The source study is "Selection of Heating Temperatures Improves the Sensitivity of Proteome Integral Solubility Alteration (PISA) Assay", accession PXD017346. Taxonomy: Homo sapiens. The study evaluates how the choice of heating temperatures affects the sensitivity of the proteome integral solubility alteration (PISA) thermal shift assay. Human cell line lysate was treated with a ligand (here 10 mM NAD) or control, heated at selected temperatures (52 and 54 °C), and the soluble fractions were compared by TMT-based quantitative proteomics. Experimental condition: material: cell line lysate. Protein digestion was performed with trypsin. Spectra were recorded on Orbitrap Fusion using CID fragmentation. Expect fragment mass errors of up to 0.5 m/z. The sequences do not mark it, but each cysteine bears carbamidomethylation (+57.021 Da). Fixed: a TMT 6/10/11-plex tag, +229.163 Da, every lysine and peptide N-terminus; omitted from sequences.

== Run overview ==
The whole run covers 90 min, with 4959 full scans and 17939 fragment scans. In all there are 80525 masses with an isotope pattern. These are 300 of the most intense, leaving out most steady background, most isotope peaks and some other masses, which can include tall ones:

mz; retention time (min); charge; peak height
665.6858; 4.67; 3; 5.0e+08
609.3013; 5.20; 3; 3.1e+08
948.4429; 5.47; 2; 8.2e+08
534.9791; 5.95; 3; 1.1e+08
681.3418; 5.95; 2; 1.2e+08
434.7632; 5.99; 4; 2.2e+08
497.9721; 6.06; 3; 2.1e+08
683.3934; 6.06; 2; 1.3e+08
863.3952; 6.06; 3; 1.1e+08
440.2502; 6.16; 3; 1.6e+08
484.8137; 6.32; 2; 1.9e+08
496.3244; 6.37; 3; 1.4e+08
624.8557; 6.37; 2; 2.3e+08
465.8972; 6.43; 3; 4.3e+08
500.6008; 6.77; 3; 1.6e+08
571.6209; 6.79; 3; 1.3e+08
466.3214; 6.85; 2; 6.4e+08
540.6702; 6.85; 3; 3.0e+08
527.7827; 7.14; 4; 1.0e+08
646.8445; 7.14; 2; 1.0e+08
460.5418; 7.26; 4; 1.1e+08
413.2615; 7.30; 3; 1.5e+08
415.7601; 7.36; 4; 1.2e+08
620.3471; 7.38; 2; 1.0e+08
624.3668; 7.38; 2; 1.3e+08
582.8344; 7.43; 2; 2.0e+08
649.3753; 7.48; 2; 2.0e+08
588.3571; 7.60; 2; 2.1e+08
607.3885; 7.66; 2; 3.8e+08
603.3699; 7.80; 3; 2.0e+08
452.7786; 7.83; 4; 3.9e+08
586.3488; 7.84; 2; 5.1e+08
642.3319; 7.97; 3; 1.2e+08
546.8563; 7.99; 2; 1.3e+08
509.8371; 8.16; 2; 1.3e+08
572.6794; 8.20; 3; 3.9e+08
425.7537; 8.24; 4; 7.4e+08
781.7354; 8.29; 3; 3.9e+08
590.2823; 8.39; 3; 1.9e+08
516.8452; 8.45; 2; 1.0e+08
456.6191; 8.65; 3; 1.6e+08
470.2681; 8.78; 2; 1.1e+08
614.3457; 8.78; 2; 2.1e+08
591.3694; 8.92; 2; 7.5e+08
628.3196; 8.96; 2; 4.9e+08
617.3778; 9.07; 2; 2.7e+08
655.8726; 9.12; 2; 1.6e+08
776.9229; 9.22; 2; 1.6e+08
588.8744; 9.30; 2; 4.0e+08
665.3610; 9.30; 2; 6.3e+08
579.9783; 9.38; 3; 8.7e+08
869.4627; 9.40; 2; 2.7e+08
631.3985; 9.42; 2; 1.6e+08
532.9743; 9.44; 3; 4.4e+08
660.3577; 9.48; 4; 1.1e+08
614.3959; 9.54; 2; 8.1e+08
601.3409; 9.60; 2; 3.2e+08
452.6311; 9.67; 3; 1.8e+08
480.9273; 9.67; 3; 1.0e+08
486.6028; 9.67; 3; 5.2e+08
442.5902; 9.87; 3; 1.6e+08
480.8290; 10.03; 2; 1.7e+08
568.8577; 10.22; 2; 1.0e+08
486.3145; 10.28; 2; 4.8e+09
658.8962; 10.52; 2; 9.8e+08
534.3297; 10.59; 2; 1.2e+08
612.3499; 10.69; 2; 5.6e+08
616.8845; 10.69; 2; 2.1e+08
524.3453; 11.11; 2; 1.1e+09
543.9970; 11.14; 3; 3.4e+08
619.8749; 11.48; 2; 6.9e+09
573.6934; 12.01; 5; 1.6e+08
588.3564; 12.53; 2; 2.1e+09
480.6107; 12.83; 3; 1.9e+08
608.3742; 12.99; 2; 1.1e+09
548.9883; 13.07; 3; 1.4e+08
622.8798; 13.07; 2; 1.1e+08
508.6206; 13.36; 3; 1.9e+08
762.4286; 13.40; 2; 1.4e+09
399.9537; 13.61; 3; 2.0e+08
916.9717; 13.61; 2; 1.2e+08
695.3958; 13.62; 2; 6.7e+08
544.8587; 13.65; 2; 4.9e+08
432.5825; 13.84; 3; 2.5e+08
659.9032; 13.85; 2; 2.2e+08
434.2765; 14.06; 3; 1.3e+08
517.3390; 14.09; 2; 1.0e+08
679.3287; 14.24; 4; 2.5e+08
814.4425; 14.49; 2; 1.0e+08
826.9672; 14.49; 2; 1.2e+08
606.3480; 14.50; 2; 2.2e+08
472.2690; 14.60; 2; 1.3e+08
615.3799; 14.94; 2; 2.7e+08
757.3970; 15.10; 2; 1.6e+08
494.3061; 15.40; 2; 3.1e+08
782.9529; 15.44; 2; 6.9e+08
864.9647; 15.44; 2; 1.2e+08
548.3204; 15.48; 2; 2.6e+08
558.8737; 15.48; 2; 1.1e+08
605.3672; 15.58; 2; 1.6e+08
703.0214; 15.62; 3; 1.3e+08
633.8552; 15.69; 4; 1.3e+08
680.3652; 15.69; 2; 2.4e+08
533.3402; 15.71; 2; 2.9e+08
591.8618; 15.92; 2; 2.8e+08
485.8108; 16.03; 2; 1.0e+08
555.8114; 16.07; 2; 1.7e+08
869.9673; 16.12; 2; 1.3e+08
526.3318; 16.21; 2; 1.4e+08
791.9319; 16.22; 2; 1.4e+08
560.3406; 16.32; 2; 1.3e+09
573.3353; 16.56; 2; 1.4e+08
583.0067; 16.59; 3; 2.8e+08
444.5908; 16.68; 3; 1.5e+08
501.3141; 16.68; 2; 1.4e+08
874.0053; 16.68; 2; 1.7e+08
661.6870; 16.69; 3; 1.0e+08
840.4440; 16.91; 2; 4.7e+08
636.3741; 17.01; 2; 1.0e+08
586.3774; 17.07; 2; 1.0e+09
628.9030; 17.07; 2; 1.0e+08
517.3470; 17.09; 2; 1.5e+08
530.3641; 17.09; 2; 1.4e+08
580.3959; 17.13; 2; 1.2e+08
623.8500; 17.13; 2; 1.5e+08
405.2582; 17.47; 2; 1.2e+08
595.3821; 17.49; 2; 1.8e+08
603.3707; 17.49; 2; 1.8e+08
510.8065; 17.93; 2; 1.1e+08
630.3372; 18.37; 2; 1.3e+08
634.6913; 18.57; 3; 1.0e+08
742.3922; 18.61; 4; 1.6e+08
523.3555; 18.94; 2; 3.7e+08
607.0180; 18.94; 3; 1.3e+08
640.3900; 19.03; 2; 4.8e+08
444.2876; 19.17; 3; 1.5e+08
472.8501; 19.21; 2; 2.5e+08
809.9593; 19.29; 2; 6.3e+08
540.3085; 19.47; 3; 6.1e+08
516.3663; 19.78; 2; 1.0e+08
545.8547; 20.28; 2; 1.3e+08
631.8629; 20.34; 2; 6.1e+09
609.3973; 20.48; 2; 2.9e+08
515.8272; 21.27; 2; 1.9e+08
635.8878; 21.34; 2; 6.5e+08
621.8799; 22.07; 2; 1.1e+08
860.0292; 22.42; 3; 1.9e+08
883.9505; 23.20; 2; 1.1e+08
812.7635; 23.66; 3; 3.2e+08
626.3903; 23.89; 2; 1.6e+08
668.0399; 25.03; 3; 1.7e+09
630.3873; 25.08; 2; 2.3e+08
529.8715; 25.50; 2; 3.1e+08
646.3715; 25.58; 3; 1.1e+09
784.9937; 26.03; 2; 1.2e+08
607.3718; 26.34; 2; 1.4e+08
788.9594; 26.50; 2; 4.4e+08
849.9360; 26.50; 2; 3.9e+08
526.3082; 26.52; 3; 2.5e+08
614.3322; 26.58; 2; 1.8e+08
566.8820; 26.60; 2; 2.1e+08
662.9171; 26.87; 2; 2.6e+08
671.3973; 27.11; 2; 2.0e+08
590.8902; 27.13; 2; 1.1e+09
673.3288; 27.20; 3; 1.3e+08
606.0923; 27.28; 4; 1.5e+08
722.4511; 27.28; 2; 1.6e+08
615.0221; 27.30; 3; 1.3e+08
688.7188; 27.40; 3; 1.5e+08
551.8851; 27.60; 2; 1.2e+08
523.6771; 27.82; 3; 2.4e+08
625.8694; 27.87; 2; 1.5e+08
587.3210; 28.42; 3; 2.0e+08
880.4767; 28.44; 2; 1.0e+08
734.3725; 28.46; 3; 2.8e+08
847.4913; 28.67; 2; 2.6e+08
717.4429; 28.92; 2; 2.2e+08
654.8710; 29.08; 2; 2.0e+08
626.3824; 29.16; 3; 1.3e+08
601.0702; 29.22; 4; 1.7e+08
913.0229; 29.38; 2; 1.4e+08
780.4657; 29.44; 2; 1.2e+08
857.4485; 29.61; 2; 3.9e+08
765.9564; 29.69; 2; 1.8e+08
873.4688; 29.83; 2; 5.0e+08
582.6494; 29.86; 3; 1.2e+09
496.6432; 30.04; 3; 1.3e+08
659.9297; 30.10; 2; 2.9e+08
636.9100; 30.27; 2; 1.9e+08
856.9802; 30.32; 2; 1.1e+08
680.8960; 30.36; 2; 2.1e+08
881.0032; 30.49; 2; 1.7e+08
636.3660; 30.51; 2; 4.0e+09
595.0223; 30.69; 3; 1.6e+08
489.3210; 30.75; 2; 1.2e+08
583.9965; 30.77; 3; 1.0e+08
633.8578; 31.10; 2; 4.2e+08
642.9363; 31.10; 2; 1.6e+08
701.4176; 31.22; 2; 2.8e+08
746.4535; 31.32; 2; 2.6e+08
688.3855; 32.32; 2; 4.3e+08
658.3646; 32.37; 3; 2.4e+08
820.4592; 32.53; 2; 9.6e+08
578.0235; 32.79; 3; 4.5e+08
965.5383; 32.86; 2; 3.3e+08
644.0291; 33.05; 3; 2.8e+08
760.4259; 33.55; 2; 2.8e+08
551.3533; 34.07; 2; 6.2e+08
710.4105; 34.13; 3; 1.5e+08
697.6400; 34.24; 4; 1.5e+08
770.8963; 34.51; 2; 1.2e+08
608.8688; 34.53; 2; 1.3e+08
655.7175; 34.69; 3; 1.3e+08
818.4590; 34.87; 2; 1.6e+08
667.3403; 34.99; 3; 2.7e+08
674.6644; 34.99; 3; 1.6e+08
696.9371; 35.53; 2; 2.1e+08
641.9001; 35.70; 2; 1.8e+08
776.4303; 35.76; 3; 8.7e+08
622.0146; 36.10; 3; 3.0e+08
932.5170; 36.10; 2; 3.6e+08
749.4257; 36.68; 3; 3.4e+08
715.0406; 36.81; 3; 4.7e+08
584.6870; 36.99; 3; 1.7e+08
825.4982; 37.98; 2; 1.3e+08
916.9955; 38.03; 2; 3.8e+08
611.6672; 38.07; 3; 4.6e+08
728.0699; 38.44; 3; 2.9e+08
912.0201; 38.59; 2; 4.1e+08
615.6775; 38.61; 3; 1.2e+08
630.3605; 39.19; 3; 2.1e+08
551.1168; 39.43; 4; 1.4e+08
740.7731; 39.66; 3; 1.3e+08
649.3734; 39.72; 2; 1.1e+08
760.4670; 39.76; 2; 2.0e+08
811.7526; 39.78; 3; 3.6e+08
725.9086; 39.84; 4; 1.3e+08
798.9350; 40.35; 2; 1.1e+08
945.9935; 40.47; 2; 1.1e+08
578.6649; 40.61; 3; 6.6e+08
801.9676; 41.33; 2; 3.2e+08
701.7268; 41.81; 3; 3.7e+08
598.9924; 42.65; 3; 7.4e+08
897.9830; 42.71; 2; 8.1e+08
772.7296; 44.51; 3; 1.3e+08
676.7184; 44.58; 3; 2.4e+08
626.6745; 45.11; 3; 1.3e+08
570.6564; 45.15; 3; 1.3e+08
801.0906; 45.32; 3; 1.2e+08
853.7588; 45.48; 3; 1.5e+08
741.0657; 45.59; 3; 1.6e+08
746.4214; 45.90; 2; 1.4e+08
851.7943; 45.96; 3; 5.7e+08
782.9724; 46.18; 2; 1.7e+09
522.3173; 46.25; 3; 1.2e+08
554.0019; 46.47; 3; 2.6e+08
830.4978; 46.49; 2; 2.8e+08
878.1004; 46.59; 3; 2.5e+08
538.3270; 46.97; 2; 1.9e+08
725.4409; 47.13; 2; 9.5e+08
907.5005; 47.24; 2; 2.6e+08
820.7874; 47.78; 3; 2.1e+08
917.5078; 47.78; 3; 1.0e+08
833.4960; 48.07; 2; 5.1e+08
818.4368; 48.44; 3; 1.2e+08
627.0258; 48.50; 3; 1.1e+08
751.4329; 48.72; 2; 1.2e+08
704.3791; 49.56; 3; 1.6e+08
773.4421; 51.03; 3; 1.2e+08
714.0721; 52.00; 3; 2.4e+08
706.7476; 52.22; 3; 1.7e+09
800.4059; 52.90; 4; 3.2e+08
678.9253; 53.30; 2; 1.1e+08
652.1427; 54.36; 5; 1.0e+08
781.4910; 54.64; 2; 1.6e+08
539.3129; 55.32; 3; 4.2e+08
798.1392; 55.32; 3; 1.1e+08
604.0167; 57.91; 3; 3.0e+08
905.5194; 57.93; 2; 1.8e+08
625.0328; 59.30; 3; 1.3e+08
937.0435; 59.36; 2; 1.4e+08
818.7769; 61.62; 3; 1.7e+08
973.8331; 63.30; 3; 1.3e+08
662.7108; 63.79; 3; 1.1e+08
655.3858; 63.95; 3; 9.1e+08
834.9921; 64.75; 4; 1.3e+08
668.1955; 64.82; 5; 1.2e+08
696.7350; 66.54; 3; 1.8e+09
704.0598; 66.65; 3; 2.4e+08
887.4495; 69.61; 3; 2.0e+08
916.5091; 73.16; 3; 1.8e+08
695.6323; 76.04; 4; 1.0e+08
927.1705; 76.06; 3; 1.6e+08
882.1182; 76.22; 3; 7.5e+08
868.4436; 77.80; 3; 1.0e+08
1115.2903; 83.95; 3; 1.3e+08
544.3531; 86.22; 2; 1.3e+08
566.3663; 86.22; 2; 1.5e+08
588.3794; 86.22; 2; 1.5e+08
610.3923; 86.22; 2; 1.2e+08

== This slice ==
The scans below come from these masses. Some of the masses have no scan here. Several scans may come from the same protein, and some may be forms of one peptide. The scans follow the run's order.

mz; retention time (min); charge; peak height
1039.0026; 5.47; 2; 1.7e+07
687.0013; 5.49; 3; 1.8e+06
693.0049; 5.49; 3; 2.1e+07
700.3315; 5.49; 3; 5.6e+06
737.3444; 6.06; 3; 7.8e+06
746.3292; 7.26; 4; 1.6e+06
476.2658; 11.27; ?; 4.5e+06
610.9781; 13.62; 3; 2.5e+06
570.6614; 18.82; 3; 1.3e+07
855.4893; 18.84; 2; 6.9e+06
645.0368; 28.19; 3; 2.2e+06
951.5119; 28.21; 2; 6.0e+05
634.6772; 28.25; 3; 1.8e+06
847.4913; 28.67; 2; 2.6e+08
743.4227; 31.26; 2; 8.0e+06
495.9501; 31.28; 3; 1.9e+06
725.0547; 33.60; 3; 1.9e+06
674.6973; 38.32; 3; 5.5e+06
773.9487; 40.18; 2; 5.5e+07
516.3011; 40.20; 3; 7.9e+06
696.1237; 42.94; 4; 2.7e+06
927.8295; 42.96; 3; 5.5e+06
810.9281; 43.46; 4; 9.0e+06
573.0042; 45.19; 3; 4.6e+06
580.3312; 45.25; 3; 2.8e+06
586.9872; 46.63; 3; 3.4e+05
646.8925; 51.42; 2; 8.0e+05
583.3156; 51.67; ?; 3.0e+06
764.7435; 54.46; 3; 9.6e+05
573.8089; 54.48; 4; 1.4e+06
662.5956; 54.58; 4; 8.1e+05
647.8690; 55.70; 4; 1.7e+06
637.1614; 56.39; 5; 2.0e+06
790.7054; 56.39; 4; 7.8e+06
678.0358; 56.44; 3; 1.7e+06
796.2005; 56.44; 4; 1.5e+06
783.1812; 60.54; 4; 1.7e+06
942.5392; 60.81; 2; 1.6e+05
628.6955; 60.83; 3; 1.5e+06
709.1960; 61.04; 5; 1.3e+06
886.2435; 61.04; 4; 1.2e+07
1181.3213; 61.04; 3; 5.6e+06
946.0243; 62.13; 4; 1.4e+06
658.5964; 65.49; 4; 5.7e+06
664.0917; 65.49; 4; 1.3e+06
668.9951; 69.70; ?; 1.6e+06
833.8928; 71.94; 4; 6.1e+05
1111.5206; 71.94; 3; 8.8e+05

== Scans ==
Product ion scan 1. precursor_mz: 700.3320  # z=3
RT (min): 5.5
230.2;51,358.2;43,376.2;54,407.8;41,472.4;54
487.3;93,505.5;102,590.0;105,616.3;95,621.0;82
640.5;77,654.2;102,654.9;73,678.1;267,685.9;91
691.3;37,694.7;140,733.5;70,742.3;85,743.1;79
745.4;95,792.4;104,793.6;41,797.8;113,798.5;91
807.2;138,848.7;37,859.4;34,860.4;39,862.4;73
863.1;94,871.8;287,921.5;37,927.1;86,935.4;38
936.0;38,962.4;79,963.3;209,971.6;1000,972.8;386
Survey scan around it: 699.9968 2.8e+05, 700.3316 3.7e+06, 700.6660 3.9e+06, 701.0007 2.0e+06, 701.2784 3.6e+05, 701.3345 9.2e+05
Suggested sequence: QEEENPAEETGEEK + a sodium ion in place of a proton (+21.982 Da) (site open)
Chance of being right: 0.90
Alternatives: n/a
Assigned peaks: 376.2 y1; 691.3 y4; 792.4 y5; 921.5 y6; 621.0 y9 2+; 678.1 y10 2+; 742.3 y11 2+; 807.2 y12 2+; 871.8 y13 2+; 358.2 b1; 487.3 b2; 616.3 b3; 745.4 b4; 859.4 b5; 590.0 b8 2+; 654.2 b9 2+; 505.5 y2 or b7-H2O 2+; 797.8 b12 2+ or y12-H2O 2+; 694.7 precursor-H2O 3+; 793.6 y5 M+1

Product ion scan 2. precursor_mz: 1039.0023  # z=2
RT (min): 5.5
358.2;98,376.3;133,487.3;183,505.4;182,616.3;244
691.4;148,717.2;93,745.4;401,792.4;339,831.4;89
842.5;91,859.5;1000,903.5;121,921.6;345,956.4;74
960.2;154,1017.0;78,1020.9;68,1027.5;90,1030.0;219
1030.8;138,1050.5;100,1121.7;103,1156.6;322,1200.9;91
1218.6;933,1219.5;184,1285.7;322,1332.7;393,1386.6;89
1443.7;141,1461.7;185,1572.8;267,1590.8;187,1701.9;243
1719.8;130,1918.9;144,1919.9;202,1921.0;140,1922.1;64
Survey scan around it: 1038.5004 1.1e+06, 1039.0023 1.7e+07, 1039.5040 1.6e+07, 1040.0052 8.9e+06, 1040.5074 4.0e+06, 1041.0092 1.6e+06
Relative to scan 1, this peptide measures about 21.98 Da lighter. The peaks in common include that scan's b2, b3, b4, b5, y1, y4, y5 and y6.
Suggested sequence: QEEENPAEETGEEK
Chance of being right: 0.99
Alternatives: n/a
Assigned peaks: 376.3 y1; 505.4 y2; 691.4 y4; 792.4 y5; 921.6 y6; 1050.5 y7; 1121.7 y8; 1218.6 y9; 1332.7 y10; 1461.7 y11; 1590.8 y12; 1719.8 y13; 358.2 b1; 487.3 b2; 616.3 b3; 745.4 b4; 859.5 b5; 956.4 b6; 1027.5 b7; 1156.6 b8; 1285.7 b9; 1386.6 b10; 1443.7 b11; 1572.8 b12; 903.5 y6-H2O; 842.5 b5-NH3; 831.4 a5; 1701.9 b13 or y13-H2O; 1030.0 precursor-H2O 2+; 1219.5 y9 M+1

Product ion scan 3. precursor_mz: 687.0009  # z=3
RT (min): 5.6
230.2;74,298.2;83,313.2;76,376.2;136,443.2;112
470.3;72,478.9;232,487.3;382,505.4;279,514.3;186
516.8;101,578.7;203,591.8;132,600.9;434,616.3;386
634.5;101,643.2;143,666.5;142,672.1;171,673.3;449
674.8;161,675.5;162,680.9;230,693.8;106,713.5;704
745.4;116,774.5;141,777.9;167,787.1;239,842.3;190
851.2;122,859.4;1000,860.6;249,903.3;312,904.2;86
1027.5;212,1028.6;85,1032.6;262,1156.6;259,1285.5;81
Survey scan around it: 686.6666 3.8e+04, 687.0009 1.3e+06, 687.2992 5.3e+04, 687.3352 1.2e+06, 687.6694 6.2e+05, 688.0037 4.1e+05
Suggested sequence: no peptide assigned

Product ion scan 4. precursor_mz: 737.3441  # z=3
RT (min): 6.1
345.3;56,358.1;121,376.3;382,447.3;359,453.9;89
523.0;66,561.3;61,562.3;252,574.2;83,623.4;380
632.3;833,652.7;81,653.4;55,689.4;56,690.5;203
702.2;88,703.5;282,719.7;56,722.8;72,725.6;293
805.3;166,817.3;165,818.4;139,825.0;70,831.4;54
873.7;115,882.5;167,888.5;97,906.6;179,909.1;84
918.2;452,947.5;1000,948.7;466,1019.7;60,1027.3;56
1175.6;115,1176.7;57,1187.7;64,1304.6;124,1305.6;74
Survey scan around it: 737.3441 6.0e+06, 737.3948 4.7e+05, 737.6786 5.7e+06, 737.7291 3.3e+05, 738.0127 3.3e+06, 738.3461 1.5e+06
Suggested sequence: SEENEEPMETDQN[+0.9840]AK
Chance of being right: 0.95
Alternatives: n/a
Assigned peaks: 376.3 y1; 447.3 y2; 562.3 y3; 690.5 y4; 805.3 y5; 906.6 y6; 453.9 y6 2+; 632.3 y9 2+; 689.4 b4; 345.3 b4 2+; 523.0 b7 2+; 1175.6 b8; 1304.6 b9; 652.7 b9 2+; 703.5 b10 2+; 825.0 b12 2+; 882.5 b13 2+; 918.2 b14 2+; 888.5 y6-H2O; 623.4 y9-H2O 2+; 909.1 b14-H2O 2+; 947.5 b6 or y14 2+; 1176.7 b8 M+1; 1305.6 b9 M+1

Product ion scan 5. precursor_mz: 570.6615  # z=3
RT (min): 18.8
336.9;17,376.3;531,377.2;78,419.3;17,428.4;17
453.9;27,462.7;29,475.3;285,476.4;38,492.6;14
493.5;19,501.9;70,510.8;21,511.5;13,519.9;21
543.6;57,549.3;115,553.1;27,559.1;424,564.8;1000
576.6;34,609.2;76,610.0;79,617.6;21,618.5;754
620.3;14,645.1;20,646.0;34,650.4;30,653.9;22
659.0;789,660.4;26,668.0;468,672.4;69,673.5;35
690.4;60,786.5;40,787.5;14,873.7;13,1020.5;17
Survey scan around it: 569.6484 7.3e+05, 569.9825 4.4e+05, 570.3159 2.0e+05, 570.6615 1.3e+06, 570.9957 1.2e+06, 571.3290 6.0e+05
Suggested sequence: VMLVNSM[+15.9949]NTVK
Chance of being right: 0.99
Alternatives: n/a
Assigned peaks: 376.3 y1; 475.3 y2; 690.4 y4; 462.7 y6 2+; 519.9 y7 2+; 786.5 b5; 1020.5 b7; 618.5 b9 2+; 668.0 b10 2+; 501.9 b7-H2O 2+; 559.1 b8-H2O 2+; 659.0 b10-H2O 2+; 564.8 precursor-H2O 3+; 377.2 y1 M+1; 476.4 y2 M+1; 787.5 b5 M+1

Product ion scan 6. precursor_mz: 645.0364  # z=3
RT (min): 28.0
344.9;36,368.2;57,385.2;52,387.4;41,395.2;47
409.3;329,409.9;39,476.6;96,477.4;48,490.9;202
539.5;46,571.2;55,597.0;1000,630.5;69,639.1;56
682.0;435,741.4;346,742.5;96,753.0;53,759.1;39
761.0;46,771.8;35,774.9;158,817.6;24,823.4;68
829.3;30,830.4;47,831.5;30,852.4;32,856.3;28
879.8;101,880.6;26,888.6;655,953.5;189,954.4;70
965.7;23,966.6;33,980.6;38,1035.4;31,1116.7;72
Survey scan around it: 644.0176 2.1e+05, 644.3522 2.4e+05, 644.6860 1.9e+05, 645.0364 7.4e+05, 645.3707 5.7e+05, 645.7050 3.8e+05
Suggested sequence: KTEYPDVAWPLR
Chance of being right: 0.99
Alternatives: n/a
Assigned peaks: 385.2 y3; 571.2 y4; 741.4 y6; 856.3 y7; 953.5 y8; 477.4 y8 2+; 1116.7 y9; 344.9 b2 2+; 817.6 b3; 409.3 b3 2+; 980.6 b4; 490.9 b4 2+; 597.0 b6 2+; 682.0 b8 2+; 774.9 b9 2+; 823.4 b10 2+; 879.8 b11 2+; 368.2 y3-NH3; 742.5 y6 M+1; 954.4 y8 M+1

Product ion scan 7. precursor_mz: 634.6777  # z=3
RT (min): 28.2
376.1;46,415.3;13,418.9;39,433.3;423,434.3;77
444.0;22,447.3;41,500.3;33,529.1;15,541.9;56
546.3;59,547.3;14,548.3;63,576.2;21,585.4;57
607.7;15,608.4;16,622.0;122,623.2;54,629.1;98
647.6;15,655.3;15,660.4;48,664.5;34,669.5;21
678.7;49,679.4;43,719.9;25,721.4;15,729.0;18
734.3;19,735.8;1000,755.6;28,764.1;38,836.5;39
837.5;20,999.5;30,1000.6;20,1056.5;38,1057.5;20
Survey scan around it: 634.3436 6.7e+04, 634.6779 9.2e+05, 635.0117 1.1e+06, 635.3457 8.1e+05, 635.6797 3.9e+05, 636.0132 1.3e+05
Suggested sequence: SVEQYYGWNIGK
Chance of being right: 0.99
Alternatives: n/a
Assigned peaks: 376.1 y1; 433.3 y2; 546.3 y3; 660.4 y4; 679.4 y9 2+; 836.5 b5; 999.5 b6; 500.3 b6 2+; 1056.5 b7; 622.0 b8 2+; 735.8 b10 2+; 764.1 b11 2+; 434.3 y2 M+1; 547.3 y3 M+1; 837.5 b5 M+1; 1000.6 b6 M+1; 1057.5 b7 M+1

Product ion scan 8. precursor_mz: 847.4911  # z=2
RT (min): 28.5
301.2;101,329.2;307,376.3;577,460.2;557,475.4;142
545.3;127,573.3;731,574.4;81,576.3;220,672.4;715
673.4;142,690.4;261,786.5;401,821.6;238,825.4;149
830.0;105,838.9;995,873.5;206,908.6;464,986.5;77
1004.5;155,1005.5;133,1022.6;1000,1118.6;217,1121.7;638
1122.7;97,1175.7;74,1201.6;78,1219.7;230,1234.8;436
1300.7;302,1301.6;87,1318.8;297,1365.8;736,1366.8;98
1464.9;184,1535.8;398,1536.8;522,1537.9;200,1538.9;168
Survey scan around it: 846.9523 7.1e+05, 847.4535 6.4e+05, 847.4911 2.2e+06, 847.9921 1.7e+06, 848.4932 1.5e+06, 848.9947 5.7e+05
Against scan 5, this peptide measures about 16.00 Da lighter. The peaks in common include that scan's b5, y1, y2 and y4. Shifted by that mass: that scan's b7 to 1004.5.
Suggested sequence: VMLVNSMNTVK
Chance of being right: 0.99
Alternatives: n/a
Assigned peaks: 376.3 y1; 475.4 y2; 576.3 y3; 690.4 y4; 821.6 y5; 908.6 y6; 1022.6 y7; 1121.7 y8; 1234.8 y9; 1365.8 y10; 329.2 b1; 460.2 b2; 573.3 b3; 672.4 b4; 786.5 b5; 873.5 b6; 1004.5 b7; 1118.6 b8; 1219.7 b9; 1318.8 b10; 986.5 b7-H2O; 1201.6 b9-H2O; 1300.7 b10-H2O; 301.2 a1; 545.3 a3; 838.9 precursor-H2O 2+; 574.4 b3 M+1; 1122.7 y8 M+1; 1301.6 b10-H2O M+1; 1366.8 y10 M+1

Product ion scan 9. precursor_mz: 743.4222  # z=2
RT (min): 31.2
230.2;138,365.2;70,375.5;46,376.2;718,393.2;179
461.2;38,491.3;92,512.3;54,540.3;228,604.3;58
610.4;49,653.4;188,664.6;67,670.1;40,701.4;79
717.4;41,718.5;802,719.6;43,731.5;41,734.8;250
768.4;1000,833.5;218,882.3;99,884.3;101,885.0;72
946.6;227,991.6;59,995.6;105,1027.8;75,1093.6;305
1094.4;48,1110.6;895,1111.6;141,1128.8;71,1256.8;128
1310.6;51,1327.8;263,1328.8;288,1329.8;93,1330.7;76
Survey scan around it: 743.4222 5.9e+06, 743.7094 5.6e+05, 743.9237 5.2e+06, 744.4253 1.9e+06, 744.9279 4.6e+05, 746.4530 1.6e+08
Suggested sequence: YFLDNLDK
Chance of being right: 0.99
Alternatives: n/a
Assigned peaks: 376.2 y1; 491.3 y2; 604.3 y3; 718.5 y4; 833.5 y5; 946.6 y6; 1093.6 y7; 393.2 b1; 540.3 b2; 653.4 b3; 768.4 b4; 882.3 b5; 995.6 b6; 1110.6 b7; 701.4 y4-NH3; 365.2 a1; 512.3 a2; 734.8 precursor-H2O 2+; 719.6 y4 M+1; 1094.4 y7 M+1; 1111.6 b7 M+1

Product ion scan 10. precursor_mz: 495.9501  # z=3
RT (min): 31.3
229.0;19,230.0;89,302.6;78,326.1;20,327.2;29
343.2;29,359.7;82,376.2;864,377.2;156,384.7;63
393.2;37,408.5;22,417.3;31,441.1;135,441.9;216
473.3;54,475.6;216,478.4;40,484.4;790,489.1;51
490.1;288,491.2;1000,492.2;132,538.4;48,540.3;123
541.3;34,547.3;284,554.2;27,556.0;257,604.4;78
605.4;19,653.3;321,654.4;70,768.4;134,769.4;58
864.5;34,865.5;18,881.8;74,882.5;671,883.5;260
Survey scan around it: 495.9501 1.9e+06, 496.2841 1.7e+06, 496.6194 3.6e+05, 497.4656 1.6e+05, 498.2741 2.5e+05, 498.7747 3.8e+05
Same neutral mass as scan 9, in a different charge state and at about the same time. Recurring here: scan 9's b1, b2, b3, b4, b5, y1, y2 and y3.
Suggested sequence: YFLDNLDK
Chance of being right: 0.99
Alternatives: n/a
Assigned peaks: 376.2 y1; 491.2 y2; 604.4 y3; 302.6 y3 2+; 359.7 y4 2+; 417.3 y5 2+; 547.3 y7 2+; 393.2 b1; 540.3 b2; 653.3 b3; 768.4 b4; 384.7 b4 2+; 882.5 b5; 441.9 b5 2+; 556.0 b7 2+; 473.3 y2-H2O; 538.4 y7-H2O 2+; 864.5 b5-H2O; 490.1 precursor-H2O 3+; 377.2 y1 M+1; 492.2 y2 M+1; 541.3 b2 M+1; 605.4 y3 M+1; 654.4 b3 M+1; 769.4 b4 M+1; 883.5 b5 M+1

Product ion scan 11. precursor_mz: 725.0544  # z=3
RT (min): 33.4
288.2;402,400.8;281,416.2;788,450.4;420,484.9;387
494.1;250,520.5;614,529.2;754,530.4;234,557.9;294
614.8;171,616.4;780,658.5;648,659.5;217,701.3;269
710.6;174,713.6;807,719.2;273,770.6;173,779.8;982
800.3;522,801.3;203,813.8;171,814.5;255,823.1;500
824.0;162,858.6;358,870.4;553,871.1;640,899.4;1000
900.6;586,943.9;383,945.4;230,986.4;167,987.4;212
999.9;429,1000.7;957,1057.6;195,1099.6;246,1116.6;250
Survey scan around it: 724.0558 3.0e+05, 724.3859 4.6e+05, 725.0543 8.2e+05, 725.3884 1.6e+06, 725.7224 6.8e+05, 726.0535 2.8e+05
Suggested sequence: DCPVVVSAGNSELSLQLR
Chance of being right: 0.99
Alternatives: n/a
Assigned peaks: 288.2 y2; 416.2 y3; 529.2 y4; 616.4 y5; 858.6 y7; 945.4 y8; 1116.6 y10; 701.3 b4; 800.3 b5; 400.8 b5 2+; 899.4 b6; 986.4 b7; 1057.6 b8; 557.9 b9 2+; 614.8 b10 2+; 658.5 b11 2+; 779.8 b13 2+; 823.1 b14 2+; 943.9 b16 2+; 999.9 b17 2+; 1099.6 y10-NH3; 770.6 b13-H2O 2+; 813.8 b14-H2O 2+; 870.4 b15-H2O 2+; 719.2 precursor-H2O 3+; 801.3 b5 M+1; 900.6 b6 M+1

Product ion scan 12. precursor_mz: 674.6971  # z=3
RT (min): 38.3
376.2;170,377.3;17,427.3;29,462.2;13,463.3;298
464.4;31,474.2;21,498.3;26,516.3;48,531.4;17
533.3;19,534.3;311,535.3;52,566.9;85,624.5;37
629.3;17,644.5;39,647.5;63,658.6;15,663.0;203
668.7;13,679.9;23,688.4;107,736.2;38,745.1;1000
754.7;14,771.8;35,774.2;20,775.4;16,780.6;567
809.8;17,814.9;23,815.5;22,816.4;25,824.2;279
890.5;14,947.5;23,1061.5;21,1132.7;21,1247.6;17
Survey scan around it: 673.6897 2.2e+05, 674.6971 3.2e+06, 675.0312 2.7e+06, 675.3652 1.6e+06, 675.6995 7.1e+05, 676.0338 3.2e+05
Suggested sequence: MLGLGDMNADQLASK
Chance of being right: 0.99
Alternatives: n/a
Assigned peaks: 376.2 y1; 463.3 y2; 534.3 y3; 647.5 y4; 890.5 y6; 644.5 b4; 816.4 b6; 947.5 b7; 1061.5 b8; 1132.7 b9; 566.9 b9 2+; 1247.6 b10; 624.5 b10 2+; 688.4 b11 2+; 745.1 b12 2+; 780.6 b13 2+; 824.2 b14 2+; 516.3 y3-H2O; 814.9 b14-H2O 2+; 377.3 y1 M+1; 464.4 y2 M+1; 535.3 y3 M+1

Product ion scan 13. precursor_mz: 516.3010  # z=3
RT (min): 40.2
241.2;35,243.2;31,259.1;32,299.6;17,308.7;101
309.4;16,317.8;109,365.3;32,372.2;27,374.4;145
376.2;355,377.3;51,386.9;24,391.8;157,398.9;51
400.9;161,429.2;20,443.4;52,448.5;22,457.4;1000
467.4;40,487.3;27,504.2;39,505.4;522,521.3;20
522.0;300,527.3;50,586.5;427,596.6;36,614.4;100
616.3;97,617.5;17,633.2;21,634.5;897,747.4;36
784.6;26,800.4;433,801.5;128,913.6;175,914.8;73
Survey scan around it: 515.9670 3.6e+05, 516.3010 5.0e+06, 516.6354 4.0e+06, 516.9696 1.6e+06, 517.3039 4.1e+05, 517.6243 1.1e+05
Suggested sequence: SPLSWIEEK
Chance of being right: 0.99
Alternatives: n/a
Assigned peaks: 376.2 y1; 505.4 y2; 634.5 y3; 317.8 y3 2+; 747.4 y4; 374.4 y4 2+; 467.4 y5 2+; 527.3 b3; 614.4 b4; 800.4 b5; 400.9 b5 2+; 913.6 b6; 457.4 b6 2+; 522.0 b7 2+; 586.5 b8 2+; 487.3 y2-H2O; 365.3 y4-H2O 2+; 391.8 b5-H2O 2+; 616.3 y8 2+ or y3-H2O; 377.3 y1 M+1; 801.5 b5 M+1; 914.8 b6 M+1

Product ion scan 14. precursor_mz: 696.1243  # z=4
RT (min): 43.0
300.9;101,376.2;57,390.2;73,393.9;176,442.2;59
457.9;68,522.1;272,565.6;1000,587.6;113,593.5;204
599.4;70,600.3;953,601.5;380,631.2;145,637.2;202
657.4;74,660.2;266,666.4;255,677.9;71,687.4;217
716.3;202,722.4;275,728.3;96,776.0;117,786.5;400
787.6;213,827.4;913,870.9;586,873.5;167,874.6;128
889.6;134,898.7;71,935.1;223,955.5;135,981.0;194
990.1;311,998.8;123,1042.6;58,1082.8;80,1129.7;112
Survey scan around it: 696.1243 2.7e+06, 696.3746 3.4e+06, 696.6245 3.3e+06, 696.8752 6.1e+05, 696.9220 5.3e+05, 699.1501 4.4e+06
Suggested sequence: IVSAGEQQSPQPVSSALSWPITGGR
Chance of being right: 0.90
Alternatives: n/a
Assigned peaks: 390.2 y4; 600.3 y6; 873.5 y8; 827.4 y16 2+; 870.9 y17 2+; 442.2 b2; 657.4 b5; 457.9 b7 2+; 1042.6 b8; 522.1 b8 2+; 1129.7 b9; 565.6 b9 2+; 677.9 b11 2+; 776.0 b13 2+; 898.7 b16 2+; 889.6 b16-H2O 2+; 300.9 y6 2+ or b4 2+; 393.9 y7 2+ or b6 2+; 786.5 y7 or b6; 998.8 y19 2+ or b18 2+

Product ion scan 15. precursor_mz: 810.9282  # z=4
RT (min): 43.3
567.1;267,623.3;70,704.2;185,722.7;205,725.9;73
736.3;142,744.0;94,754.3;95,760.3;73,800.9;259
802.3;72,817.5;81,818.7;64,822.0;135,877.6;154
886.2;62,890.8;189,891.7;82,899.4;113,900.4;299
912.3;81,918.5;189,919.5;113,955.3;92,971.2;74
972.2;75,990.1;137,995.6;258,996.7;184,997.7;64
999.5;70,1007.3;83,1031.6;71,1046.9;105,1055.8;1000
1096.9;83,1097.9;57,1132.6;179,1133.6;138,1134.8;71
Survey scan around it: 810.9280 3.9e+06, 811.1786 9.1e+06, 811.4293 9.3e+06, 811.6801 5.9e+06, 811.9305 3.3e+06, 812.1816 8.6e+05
Suggested sequence: VYVYLQHPAGIEPTPTLTLTGHDEFGR
Chance of being right: 0.99
Alternatives: n/a
Assigned peaks: 623.3 y5; 760.3 y6; 817.5 y7; 918.5 y8; 1031.6 y9; 722.7 y13 2+; 886.2 y16 2+; 971.2 y18 2+; 995.6 b6; 899.4 b14 2+; 890.8 b14-H2O 2+; 567.1 b7 2+ or y10 2+; 1132.6 b7 or y10; 919.5 y8 M+1; 996.7 b6 M+1

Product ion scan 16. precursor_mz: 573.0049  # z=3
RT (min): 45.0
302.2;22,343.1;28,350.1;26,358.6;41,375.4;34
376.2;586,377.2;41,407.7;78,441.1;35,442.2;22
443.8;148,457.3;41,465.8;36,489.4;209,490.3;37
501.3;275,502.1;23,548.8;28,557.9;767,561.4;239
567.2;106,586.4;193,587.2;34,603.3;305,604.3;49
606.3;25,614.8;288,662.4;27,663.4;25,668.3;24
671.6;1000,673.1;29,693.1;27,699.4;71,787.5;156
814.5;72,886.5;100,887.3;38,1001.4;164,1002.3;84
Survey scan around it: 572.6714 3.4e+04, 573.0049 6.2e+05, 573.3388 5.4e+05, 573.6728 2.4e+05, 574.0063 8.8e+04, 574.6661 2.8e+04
Suggested sequence: ISMPEVDLNLK
Chance of being right: 0.95
Alternatives: n/a
Assigned peaks: 376.2 y1; 489.4 y2; 603.3 y3; 302.2 y3 2+; 465.8 y6 2+; 343.1 b1; 561.4 b3; 787.5 b5; 886.5 b6; 443.8 b6 2+; 1001.4 b7; 501.3 b7 2+; 557.9 b8 2+; 614.8 b9 2+; 671.6 b10 2+; 586.4 y3-NH3; 699.4 y4-NH3; 548.8 b8-H2O 2+; 662.4 b10-H2O 2+; 567.2 precursor-H2O 3+; 377.2 y1 M+1; 490.3 y2 M+1; 587.2 y3-NH3 M+1; 604.3 y3 M+1; 887.3 b6 M+1; 1002.3 b7 M+1

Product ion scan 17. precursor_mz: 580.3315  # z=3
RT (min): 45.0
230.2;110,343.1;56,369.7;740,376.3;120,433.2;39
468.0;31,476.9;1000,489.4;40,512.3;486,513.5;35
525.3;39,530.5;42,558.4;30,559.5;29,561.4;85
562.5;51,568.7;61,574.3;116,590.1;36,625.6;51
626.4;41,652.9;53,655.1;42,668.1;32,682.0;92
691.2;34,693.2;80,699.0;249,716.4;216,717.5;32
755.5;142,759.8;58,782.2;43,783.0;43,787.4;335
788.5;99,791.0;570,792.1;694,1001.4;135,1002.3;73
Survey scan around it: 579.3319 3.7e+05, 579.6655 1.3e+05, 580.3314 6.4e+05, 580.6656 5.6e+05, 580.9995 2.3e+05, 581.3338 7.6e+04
Suggested sequence: unknown

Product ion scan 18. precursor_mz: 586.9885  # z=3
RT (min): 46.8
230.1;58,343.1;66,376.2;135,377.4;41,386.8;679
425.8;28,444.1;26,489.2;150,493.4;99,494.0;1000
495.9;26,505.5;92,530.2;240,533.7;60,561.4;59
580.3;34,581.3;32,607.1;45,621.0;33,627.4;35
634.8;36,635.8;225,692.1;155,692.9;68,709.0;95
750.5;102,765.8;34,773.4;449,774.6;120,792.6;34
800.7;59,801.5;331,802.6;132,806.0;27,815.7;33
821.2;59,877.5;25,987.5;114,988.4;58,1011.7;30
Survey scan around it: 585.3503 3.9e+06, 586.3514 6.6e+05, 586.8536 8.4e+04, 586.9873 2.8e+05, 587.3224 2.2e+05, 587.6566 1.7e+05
Suggested sequence: ISMPDVDFNLK with a sodium ion in place of a proton (+21.982 Da) (unlocalised)
Chance of being right: 0.90
Alternatives: n/a
Assigned peaks: 376.2 y1; 489.2 y2; 750.5 y4; 444.1 y5 2+; 494.0 y6 2+; 709.0 y10 2+; 343.1 b1; 561.4 b3; 773.4 b5; 386.8 b5 2+; 505.5 b7 2+; 635.8 b9 2+; 692.1 b10 2+; 377.4 y1 M+1; 774.6 b5 M+1

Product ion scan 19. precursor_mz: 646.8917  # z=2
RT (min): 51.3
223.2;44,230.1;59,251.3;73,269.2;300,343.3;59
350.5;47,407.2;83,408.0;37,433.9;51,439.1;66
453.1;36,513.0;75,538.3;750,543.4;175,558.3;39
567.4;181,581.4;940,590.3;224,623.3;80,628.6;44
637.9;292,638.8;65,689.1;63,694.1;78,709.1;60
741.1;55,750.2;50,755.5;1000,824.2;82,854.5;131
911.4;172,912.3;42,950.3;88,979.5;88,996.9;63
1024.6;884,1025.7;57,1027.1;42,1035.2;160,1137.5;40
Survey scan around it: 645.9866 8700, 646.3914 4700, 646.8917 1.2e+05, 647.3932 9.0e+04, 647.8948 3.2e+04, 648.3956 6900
Suggested sequence: ISIPDVGLHL
Chance of being right: 0.99
Alternatives: n/a
Assigned peaks: 269.2 y2; 439.1 y4; 538.3 y5; 750.2 y7; 950.3 y9; 343.3 b1; 543.4 b3; 755.5 b5; 854.5 b6; 911.4 b7; 1024.6 b8; 581.4 b9 2+; 637.9 precursor-H2O 2+; 912.3 b7 M+1; 1025.7 b8 M+1

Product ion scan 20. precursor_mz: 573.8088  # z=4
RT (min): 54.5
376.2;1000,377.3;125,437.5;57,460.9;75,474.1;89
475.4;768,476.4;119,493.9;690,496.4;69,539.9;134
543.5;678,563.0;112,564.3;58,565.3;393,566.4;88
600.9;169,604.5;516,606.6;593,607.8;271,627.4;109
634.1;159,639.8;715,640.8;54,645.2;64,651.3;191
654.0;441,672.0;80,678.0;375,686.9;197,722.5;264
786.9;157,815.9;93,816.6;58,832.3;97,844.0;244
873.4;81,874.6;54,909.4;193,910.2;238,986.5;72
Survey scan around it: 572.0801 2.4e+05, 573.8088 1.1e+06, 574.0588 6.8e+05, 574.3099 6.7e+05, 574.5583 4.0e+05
Suggested sequence: MGFPPNIVESAAENMVK
Chance of being right: 0.99
Alternatives: n/a
Assigned peaks: 376.2 y1; 475.4 y2; 606.6 y3; 460.9 y6 2+; 496.4 y7 2+; 539.9 y8 2+; 604.5 y9 2+; 654.0 y10 2+; 815.9 y13 2+; 565.3 b3; 873.4 b6; 437.5 b6 2+; 986.5 b7; 493.9 b7 2+; 543.5 b8 2+; 651.3 b10 2+; 686.9 b11 2+; 722.5 b12 2+; 786.9 b13 2+; 844.0 b14 2+; 909.4 b15 2+; 678.0 b11-H2O 2+; 377.3 y1 M+1; 476.4 y2 M+1; 566.4 b3 M+1; 874.6 b6 M+1

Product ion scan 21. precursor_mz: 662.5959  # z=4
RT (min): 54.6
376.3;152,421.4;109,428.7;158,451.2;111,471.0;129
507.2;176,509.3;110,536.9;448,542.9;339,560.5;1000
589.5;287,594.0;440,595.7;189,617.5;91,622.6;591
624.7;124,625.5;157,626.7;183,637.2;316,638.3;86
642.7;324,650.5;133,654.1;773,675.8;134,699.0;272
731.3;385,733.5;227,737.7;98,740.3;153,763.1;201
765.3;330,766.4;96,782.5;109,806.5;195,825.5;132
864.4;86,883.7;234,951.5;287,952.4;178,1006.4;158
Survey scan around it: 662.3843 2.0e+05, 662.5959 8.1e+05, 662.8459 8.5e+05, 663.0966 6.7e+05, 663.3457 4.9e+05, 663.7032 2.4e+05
Suggested sequence: HLM[+15.9949]TLVMDPLQTASVQWFER
Chance of being right: 0.75
Alternatives: HLMTLVM[+15.9949]DPLQTASVQWFER 0.20
Too few site-determining ions to place the modification firmly.
Assigned peaks under the best match: 451.2 y3; 637.2 y4; 765.3 y5; 864.4 y6; 951.5 y7; 626.7 y10 2+; 731.3 y12 2+; 421.4 b5 2+; 471.0 b6 2+; 594.0 b8 2+; 642.7 b9 2+; 699.0 b10 2+; 763.1 b11 2+; 1006.4 b16 2+; 638.3 y4 M+1; 766.4 y5 M+1; 952.4 y7 M+1

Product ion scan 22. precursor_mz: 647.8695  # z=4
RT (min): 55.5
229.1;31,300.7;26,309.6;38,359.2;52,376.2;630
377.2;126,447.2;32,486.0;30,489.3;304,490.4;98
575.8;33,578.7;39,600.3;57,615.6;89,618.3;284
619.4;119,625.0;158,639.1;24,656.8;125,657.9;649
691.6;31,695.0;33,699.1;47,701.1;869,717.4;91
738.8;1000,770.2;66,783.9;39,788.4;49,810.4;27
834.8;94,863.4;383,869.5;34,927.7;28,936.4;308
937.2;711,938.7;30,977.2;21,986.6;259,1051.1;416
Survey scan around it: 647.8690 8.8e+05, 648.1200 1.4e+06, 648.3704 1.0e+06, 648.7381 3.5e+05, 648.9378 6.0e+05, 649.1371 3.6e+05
Suggested sequence: LGSLVAAEWRPEEGFVELK
Chance of being right: 0.99
Alternatives: n/a
Assigned peaks: 376.2 y1; 489.3 y2; 618.3 y3; 309.6 y3 2+; 717.4 y4; 810.4 y11 2+; 578.7 b9 2+; 656.8 b10 2+; 834.8 b13 2+; 863.4 b14 2+; 936.4 b15 2+; 377.2 y1 M+1; 490.4 y2 M+1; 619.4 y3 M+1

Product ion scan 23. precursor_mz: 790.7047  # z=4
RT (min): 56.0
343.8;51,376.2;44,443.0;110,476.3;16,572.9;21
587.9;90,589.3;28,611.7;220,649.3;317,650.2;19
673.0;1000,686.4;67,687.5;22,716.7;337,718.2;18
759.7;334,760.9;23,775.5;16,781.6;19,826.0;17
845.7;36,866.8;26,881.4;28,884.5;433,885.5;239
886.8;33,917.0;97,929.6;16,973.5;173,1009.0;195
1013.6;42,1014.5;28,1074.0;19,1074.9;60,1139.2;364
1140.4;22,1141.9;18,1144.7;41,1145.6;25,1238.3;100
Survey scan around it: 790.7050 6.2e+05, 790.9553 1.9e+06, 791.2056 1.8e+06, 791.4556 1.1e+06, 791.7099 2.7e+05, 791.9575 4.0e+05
Suggested sequence: GLQVRPAPLSAELQAALAMEPTPGGVK
Chance of being right: 0.99
Alternatives: n/a
Assigned peaks: 376.2 y1; 589.3 y4; 686.4 y5; 343.8 y5 2+; 884.5 y7; 443.0 y7 2+; 1013.6 y8; 572.9 y9 2+; 845.7 b14 2+; 917.0 b16 2+; 973.5 b17 2+; 1009.0 b18 2+; 687.5 y5 M+1; 885.5 y7 M+1; 1014.5 y8 M+1

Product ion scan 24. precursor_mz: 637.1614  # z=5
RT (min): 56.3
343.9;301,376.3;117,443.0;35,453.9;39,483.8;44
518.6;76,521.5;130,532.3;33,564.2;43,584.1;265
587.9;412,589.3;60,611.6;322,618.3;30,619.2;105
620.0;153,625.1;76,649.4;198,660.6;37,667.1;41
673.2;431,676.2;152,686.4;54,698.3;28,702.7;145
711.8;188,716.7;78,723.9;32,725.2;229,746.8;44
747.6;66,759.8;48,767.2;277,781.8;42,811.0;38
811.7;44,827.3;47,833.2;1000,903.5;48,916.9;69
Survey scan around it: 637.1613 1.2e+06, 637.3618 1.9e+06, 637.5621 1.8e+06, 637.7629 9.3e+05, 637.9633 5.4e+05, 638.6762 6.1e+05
Relative to scan 23, the neutral mass is about 21.98 Da heavier. Shared peaks include that scan's y1, y4, y5 and y5 2+. Moved by the same mass, divided by the ion's charge: scan 23's y9 2+ to 584.1.
Suggested sequence: GLQVRPAPLSAELQAALAMEPTPGGVK + a sodium ion in place of a proton (+21.982 Da) (site open)
Chance of being right: 0.90
Alternatives: n/a
Assigned peaks: 376.3 y1; 532.3 y3; 589.3 y4; 686.4 y5; 343.9 y5 2+; 584.1 y9 2+; 619.2 y10 2+; 676.2 y11 2+; 711.8 y12 2+; 746.8 y13 2+; 811.0 y14 2+; 725.2 b12 2+

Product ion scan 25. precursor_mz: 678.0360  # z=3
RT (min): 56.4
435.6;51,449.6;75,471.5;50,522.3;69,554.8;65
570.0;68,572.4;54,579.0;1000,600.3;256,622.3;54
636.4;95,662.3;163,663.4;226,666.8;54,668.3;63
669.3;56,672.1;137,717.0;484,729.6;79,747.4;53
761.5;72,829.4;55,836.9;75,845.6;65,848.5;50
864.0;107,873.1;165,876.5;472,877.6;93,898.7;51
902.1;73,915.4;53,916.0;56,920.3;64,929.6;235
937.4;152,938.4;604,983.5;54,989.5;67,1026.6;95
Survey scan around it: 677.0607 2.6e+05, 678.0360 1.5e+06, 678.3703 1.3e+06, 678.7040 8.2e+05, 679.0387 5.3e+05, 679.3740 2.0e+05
Suggested sequence: no confident match

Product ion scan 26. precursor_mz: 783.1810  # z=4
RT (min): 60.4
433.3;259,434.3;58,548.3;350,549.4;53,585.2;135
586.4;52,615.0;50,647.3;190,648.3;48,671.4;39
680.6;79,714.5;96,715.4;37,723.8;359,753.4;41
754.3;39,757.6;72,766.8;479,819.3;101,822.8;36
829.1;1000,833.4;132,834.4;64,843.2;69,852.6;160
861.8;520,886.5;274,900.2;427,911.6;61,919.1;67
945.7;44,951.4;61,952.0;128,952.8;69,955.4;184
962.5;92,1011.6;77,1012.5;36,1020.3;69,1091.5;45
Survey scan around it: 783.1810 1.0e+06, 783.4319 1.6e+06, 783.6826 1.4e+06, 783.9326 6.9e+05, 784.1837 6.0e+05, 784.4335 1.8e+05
Suggested sequence: ILEPVAQQISHLVIMHEEGEVDGK
Chance of being right: 0.99
Alternatives: n/a
Assigned peaks: 433.3 y2; 548.3 y3; 647.3 y4; 833.4 y6; 962.5 y7; 615.0 y9 2+; 911.6 y14 2+; 955.4 y15 2+; 585.2 b3; 852.6 b6; 952.0 b15 2+; 766.8 b18 3+; 861.8 b21 3+; 900.2 b22 3+; 714.5 b11-H2O 2+; 723.8 b17 3+ or b11 2+; 886.5 b14 2+ or y22-H2O 3+; 434.3 y2 M+1; 549.4 y3 M+1; 586.4 b3 M+1; 648.3 y4 M+1; 834.4 y6 M+1

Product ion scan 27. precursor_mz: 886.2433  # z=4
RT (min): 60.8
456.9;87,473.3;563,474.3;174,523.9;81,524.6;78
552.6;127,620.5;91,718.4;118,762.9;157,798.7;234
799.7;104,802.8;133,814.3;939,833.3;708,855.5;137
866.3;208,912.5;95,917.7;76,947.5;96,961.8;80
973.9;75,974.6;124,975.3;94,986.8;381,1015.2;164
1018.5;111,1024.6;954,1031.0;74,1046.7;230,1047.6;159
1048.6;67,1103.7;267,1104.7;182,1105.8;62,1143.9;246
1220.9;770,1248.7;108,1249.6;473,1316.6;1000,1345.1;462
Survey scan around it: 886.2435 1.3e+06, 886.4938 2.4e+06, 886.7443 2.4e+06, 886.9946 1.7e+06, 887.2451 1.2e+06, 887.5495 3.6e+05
Suggested sequence: YIIVTQVGPGPQILDDPCAHLLGPDGLPK
Chance of being right: 0.90
Alternatives: n/a
Assigned peaks: 473.3 y2; 855.5 y6; 912.5 y7; 456.9 y7 2+; 917.7 y15 2+; 973.9 y16 2+; 1031.0 y17 2+; 814.3 y21 3+; 1248.7 y22 2+; 975.3 y26 3+; 718.4 b4; 947.5 b6; 1046.7 b7; 523.9 b7 2+; 1103.7 b8; 798.7 b13 2+; 1018.5 b17 2+; 474.3 y2 M+1; 1047.6 b7 M+1; 1104.7 b8 M+1

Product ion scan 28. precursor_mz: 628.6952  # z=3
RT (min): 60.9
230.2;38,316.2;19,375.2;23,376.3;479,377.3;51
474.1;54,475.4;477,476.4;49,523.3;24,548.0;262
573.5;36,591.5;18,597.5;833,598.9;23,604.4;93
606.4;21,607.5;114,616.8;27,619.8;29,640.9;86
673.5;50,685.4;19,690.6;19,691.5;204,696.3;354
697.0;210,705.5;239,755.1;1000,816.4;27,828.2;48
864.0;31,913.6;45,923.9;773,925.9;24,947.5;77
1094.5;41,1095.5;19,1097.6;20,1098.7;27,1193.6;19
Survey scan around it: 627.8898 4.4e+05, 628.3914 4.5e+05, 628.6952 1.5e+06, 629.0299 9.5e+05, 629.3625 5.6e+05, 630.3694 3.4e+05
Suggested sequence: LIQTMMFVSEVK
Chance of being right: 0.99
Alternatives: n/a
Assigned peaks: 376.3 y1; 475.4 y2; 604.4 y3; 691.5 y4; 685.4 b4; 816.4 b5; 947.5 b6; 548.0 b7 2+; 1193.6 b8; 597.5 b8 2+; 640.9 b9 2+; 705.5 b10 2+; 755.1 b11 2+; 673.5 y4-H2O; 696.3 b10-H2O 2+; 377.3 y1 M+1; 476.4 y2 M+1

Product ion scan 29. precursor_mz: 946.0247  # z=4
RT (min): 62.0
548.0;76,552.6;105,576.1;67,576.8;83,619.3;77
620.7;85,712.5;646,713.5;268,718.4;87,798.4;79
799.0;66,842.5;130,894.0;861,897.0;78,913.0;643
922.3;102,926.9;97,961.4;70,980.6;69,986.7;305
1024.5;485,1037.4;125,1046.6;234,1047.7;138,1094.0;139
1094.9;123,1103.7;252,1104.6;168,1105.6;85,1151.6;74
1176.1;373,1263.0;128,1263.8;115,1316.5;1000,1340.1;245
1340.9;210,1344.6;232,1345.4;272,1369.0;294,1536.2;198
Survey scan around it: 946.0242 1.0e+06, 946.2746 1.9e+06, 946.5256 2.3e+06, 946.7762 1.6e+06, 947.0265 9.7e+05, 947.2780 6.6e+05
Compared with scan 27, this peptide measures about 239.13 Da heavier. The peaks in common include that scan's b4, b7 and b8. Shifted by that mass, divided by the ion's charge: scan 27's y2 to 712.5 (y5 here), y7 to 1151.6 (y10 here), y7 2+ to 576.8 (y10 2+ here), y15 2+ to 1037.4 (y18 2+ here), y16 2+ to 1094.0 (y19 2+ here).
Suggested sequence: YIIVTQVGPGPQILDDPCAHLLGPDGLPKPAA
Chance of being right: 0.90
Alternatives: n/a
Assigned peaks: 712.5 y5; 548.0 y9 2+; 1151.6 y10; 576.8 y10 2+; 922.3 y16 2+; 1037.4 y18 2+; 1094.0 y19 2+; 1263.0 y22 2+; 842.5 y22 3+; 1340.1 y24 2+; 619.3 b3; 718.4 b4; 1046.6 b7; 1103.7 b8; 552.6 b8 2+; 1344.6 b23 2+; 980.6 y8-NH3; 713.5 y5 M+1; 1047.7 b7 M+1; 1104.6 b8 M+1

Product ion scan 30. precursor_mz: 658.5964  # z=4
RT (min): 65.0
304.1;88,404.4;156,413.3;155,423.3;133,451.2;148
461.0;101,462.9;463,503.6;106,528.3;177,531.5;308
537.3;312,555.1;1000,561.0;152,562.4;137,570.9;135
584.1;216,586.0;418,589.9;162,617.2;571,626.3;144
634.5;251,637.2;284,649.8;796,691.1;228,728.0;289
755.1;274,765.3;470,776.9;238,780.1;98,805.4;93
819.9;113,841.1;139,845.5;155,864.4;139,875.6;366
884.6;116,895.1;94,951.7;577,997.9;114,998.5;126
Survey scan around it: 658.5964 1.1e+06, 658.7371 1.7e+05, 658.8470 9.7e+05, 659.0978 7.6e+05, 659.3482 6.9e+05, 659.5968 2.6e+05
Suggested sequence: HLMTLVMDPLQTASVQWFER
Chance of being right: 0.99
Alternatives: n/a
Assigned peaks: 304.1 y2; 451.2 y3; 637.2 y4; 765.3 y5; 864.4 y6; 562.4 y9 2+; 626.3 y10 2+; 413.3 b5 2+; 462.9 b6 2+; 528.3 b7 2+; 586.0 b8 2+; 634.5 b9 2+; 691.1 b10 2+; 755.1 b11 2+; 805.4 b12 2+; 841.1 b13 2+; 884.6 b14 2+; 998.5 b16 2+; 845.5 y14-H2O 2+; 875.6 b14-H2O 2+; 951.7 y7 or y16-H2O 2+

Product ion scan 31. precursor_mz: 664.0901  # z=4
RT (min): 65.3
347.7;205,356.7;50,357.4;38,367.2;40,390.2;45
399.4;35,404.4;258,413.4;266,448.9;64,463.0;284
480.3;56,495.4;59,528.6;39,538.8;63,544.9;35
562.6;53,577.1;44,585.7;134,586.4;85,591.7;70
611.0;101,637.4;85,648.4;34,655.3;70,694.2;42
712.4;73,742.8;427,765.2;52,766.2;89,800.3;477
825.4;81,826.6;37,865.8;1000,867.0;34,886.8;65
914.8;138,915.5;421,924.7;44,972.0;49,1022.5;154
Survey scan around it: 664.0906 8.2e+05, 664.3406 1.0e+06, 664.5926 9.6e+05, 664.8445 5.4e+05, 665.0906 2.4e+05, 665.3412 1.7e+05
Suggested sequence: none found

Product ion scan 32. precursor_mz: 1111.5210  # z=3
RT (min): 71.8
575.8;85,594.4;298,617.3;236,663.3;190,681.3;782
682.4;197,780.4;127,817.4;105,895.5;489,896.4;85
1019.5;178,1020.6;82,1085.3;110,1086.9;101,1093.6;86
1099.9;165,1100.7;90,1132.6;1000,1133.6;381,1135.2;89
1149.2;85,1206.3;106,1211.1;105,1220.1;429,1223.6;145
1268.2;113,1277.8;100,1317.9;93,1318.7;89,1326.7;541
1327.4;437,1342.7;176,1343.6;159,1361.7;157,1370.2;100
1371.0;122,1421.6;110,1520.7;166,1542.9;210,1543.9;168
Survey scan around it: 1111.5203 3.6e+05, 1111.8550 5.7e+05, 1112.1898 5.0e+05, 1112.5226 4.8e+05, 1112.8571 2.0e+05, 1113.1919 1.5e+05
Suggested sequence: LMSANASDLPLSIECFMNDVDVSGTM[+15.9949]NR
Chance of being right: 0.90
Alternatives: n/a
Assigned peaks: 594.4 y5; 681.3 y6; 780.4 y7; 895.5 y8; 1223.6 y11; 817.4 b6; 1019.5 b8; 1132.6 b9; 1342.7 b11; 1542.9 b13; 1220.1 b20 2+; 1326.7 b22 2+; 1370.2 b23 2+; 663.3 y6-H2O; 1206.3 y21-H2O 2+; 1268.2 b21-H2O 2+; 682.4 y6 M+1; 896.4 y8 M+1; 1020.6 b8 M+1; 1133.6 b9 M+1; 1343.6 b11 M+1; 1543.9 b13 M+1

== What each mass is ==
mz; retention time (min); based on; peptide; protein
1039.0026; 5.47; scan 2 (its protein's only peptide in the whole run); QEEENPAEETGEEK; ENSA (rests on one peptide)
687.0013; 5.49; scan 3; unlabelled; -
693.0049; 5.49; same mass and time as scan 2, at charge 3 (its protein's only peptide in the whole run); QEEENPAEETGEEK; ENSA (rests on one peptide)
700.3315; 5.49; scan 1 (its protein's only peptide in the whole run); QEEENPAEETGEEK + a sodium ion in place of a proton (+21.982 Da) (site open); ENSA (rests on one peptide)
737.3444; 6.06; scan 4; SEENEEPMETDQN[+0.9840]AK; HSPA4
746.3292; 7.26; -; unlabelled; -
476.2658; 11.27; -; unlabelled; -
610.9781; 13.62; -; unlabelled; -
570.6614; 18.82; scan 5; VMLVNSM[+15.9949]NTVK; VCL
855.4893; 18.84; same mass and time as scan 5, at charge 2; VMLVNSM[+15.9949]NTVK; VCL
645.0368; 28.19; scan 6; KTEYPDVAWPLR; RIPK2
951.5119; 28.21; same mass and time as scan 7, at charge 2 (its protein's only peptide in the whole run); SVEQYYGWNIGK; YEATS2 (rests on one peptide)
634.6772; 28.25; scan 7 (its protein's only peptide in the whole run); SVEQYYGWNIGK; YEATS2 (rests on one peptide)
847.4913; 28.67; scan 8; VMLVNSMNTVK; VCL
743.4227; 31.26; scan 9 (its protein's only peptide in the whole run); YFLDNLDK; GNA13 (rests on one peptide)
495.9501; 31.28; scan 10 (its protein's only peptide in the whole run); YFLDNLDK; GNA13 (rests on one peptide)
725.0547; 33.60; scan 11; DCPVVVSAGNSELSLQLR; SNX17
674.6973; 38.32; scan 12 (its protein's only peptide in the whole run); MLGLGDMNADQLASK; GET3 (rests on one peptide)
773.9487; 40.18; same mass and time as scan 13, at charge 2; SPLSWIEEK; BLVRA
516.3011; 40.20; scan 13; SPLSWIEEK; BLVRA
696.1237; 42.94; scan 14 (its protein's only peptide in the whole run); IVSAGEQQSPQPVSSALSWPITGGR; LLGL1 (rests on one peptide)
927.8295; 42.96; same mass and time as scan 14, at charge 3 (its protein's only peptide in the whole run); IVSAGEQQSPQPVSSALSWPITGGR; LLGL1 (rests on one peptide)
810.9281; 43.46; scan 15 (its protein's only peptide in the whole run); VYVYLQHPAGIEPTPTLTLTGHDEFGR; ITGA5 (rests on one peptide)
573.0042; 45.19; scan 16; ISMPEVDLNLK; AHNAK
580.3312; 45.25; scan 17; unlabelled; -
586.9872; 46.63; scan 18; ISMPDVDFNLK + a sodium ion in place of a proton (+21.982 Da) (site open); AHNAK
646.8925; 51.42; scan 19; ISIPDVGLHL; AHNAK
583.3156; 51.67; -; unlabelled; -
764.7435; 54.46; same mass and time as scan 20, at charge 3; MGFPPNIVESAAENMVK; SUCLA2
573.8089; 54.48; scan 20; MGFPPNIVESAAENMVK; SUCLA2
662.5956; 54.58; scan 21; HLM[+15.9949]TLVMDPLQTASVQWFER (site uncertain); ADSL
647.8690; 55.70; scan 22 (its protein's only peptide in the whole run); LGSLVAAEWRPEEGFVELK; TSEN54 (rests on one peptide)
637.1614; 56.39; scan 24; GLQVRPAPLSAELQAALAMEPTPGGVK plus a sodium ion in place of a proton (+21.982 Da), site not determined; MVD
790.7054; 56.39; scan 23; GLQVRPAPLSAELQAALAMEPTPGGVK; MVD
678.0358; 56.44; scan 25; unlabelled; -
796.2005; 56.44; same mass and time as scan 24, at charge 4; GLQVRPAPLSAELQAALAMEPTPGGVK plus a sodium ion in place of a proton (+21.982 Da), site not determined; MVD
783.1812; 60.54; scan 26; ILEPVAQQISHLVIMHEEGEVDGK; VCL
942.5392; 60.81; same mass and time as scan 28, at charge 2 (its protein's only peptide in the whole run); LIQTMMFVSEVK; CNOT6L (rests on one peptide)
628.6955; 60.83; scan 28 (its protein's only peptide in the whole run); LIQTMMFVSEVK; CNOT6L (rests on one peptide)
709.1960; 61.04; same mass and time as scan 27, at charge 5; YIIVTQVGPGPQILDDPCAHLLGPDGLPK; MVD
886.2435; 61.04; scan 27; YIIVTQVGPGPQILDDPCAHLLGPDGLPK; MVD
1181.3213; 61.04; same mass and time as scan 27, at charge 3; YIIVTQVGPGPQILDDPCAHLLGPDGLPK; MVD
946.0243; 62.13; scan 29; YIIVTQVGPGPQILDDPCAHLLGPDGLPKPAA; MVD
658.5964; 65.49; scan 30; HLMTLVMDPLQTASVQWFER; ADSL
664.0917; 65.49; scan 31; unlabelled; -
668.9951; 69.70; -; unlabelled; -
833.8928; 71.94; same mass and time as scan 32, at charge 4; LMSANASDLPLSIECFMNDVDVSGTM[+15.9949]NR; HSPA4
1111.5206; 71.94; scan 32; LMSANASDLPLSIECFMNDVDVSGTM[+15.9949]NR; HSPA4

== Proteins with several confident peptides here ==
- Scans 4 and 32: 2 peptides of Heat shock 70 kDa protein 4 (HSPA4, P34932). These scans cover residues 276-303 and 503-517 of its 840 residues.
- Scans 5, 8 and 26: 2 peptides of Vinculin (VCL, P18206). These scans cover residues 12-35 and 189-199 of its 1134 residues.
- Scans 16, 18 and 19: 3 peptides of Neuroblast differentiation-associated protein AHNAK (AHNAK, Q09666). These scans cover residues 1451-1460, 2312-2322 and 4129-4139 of its 5890 residues.
- Scans 23, 24, 27 and 29: 3 peptides of Diphosphomevalonate decarboxylase (MVD, P53602). These scans cover residues 342-400 of its 400 residues.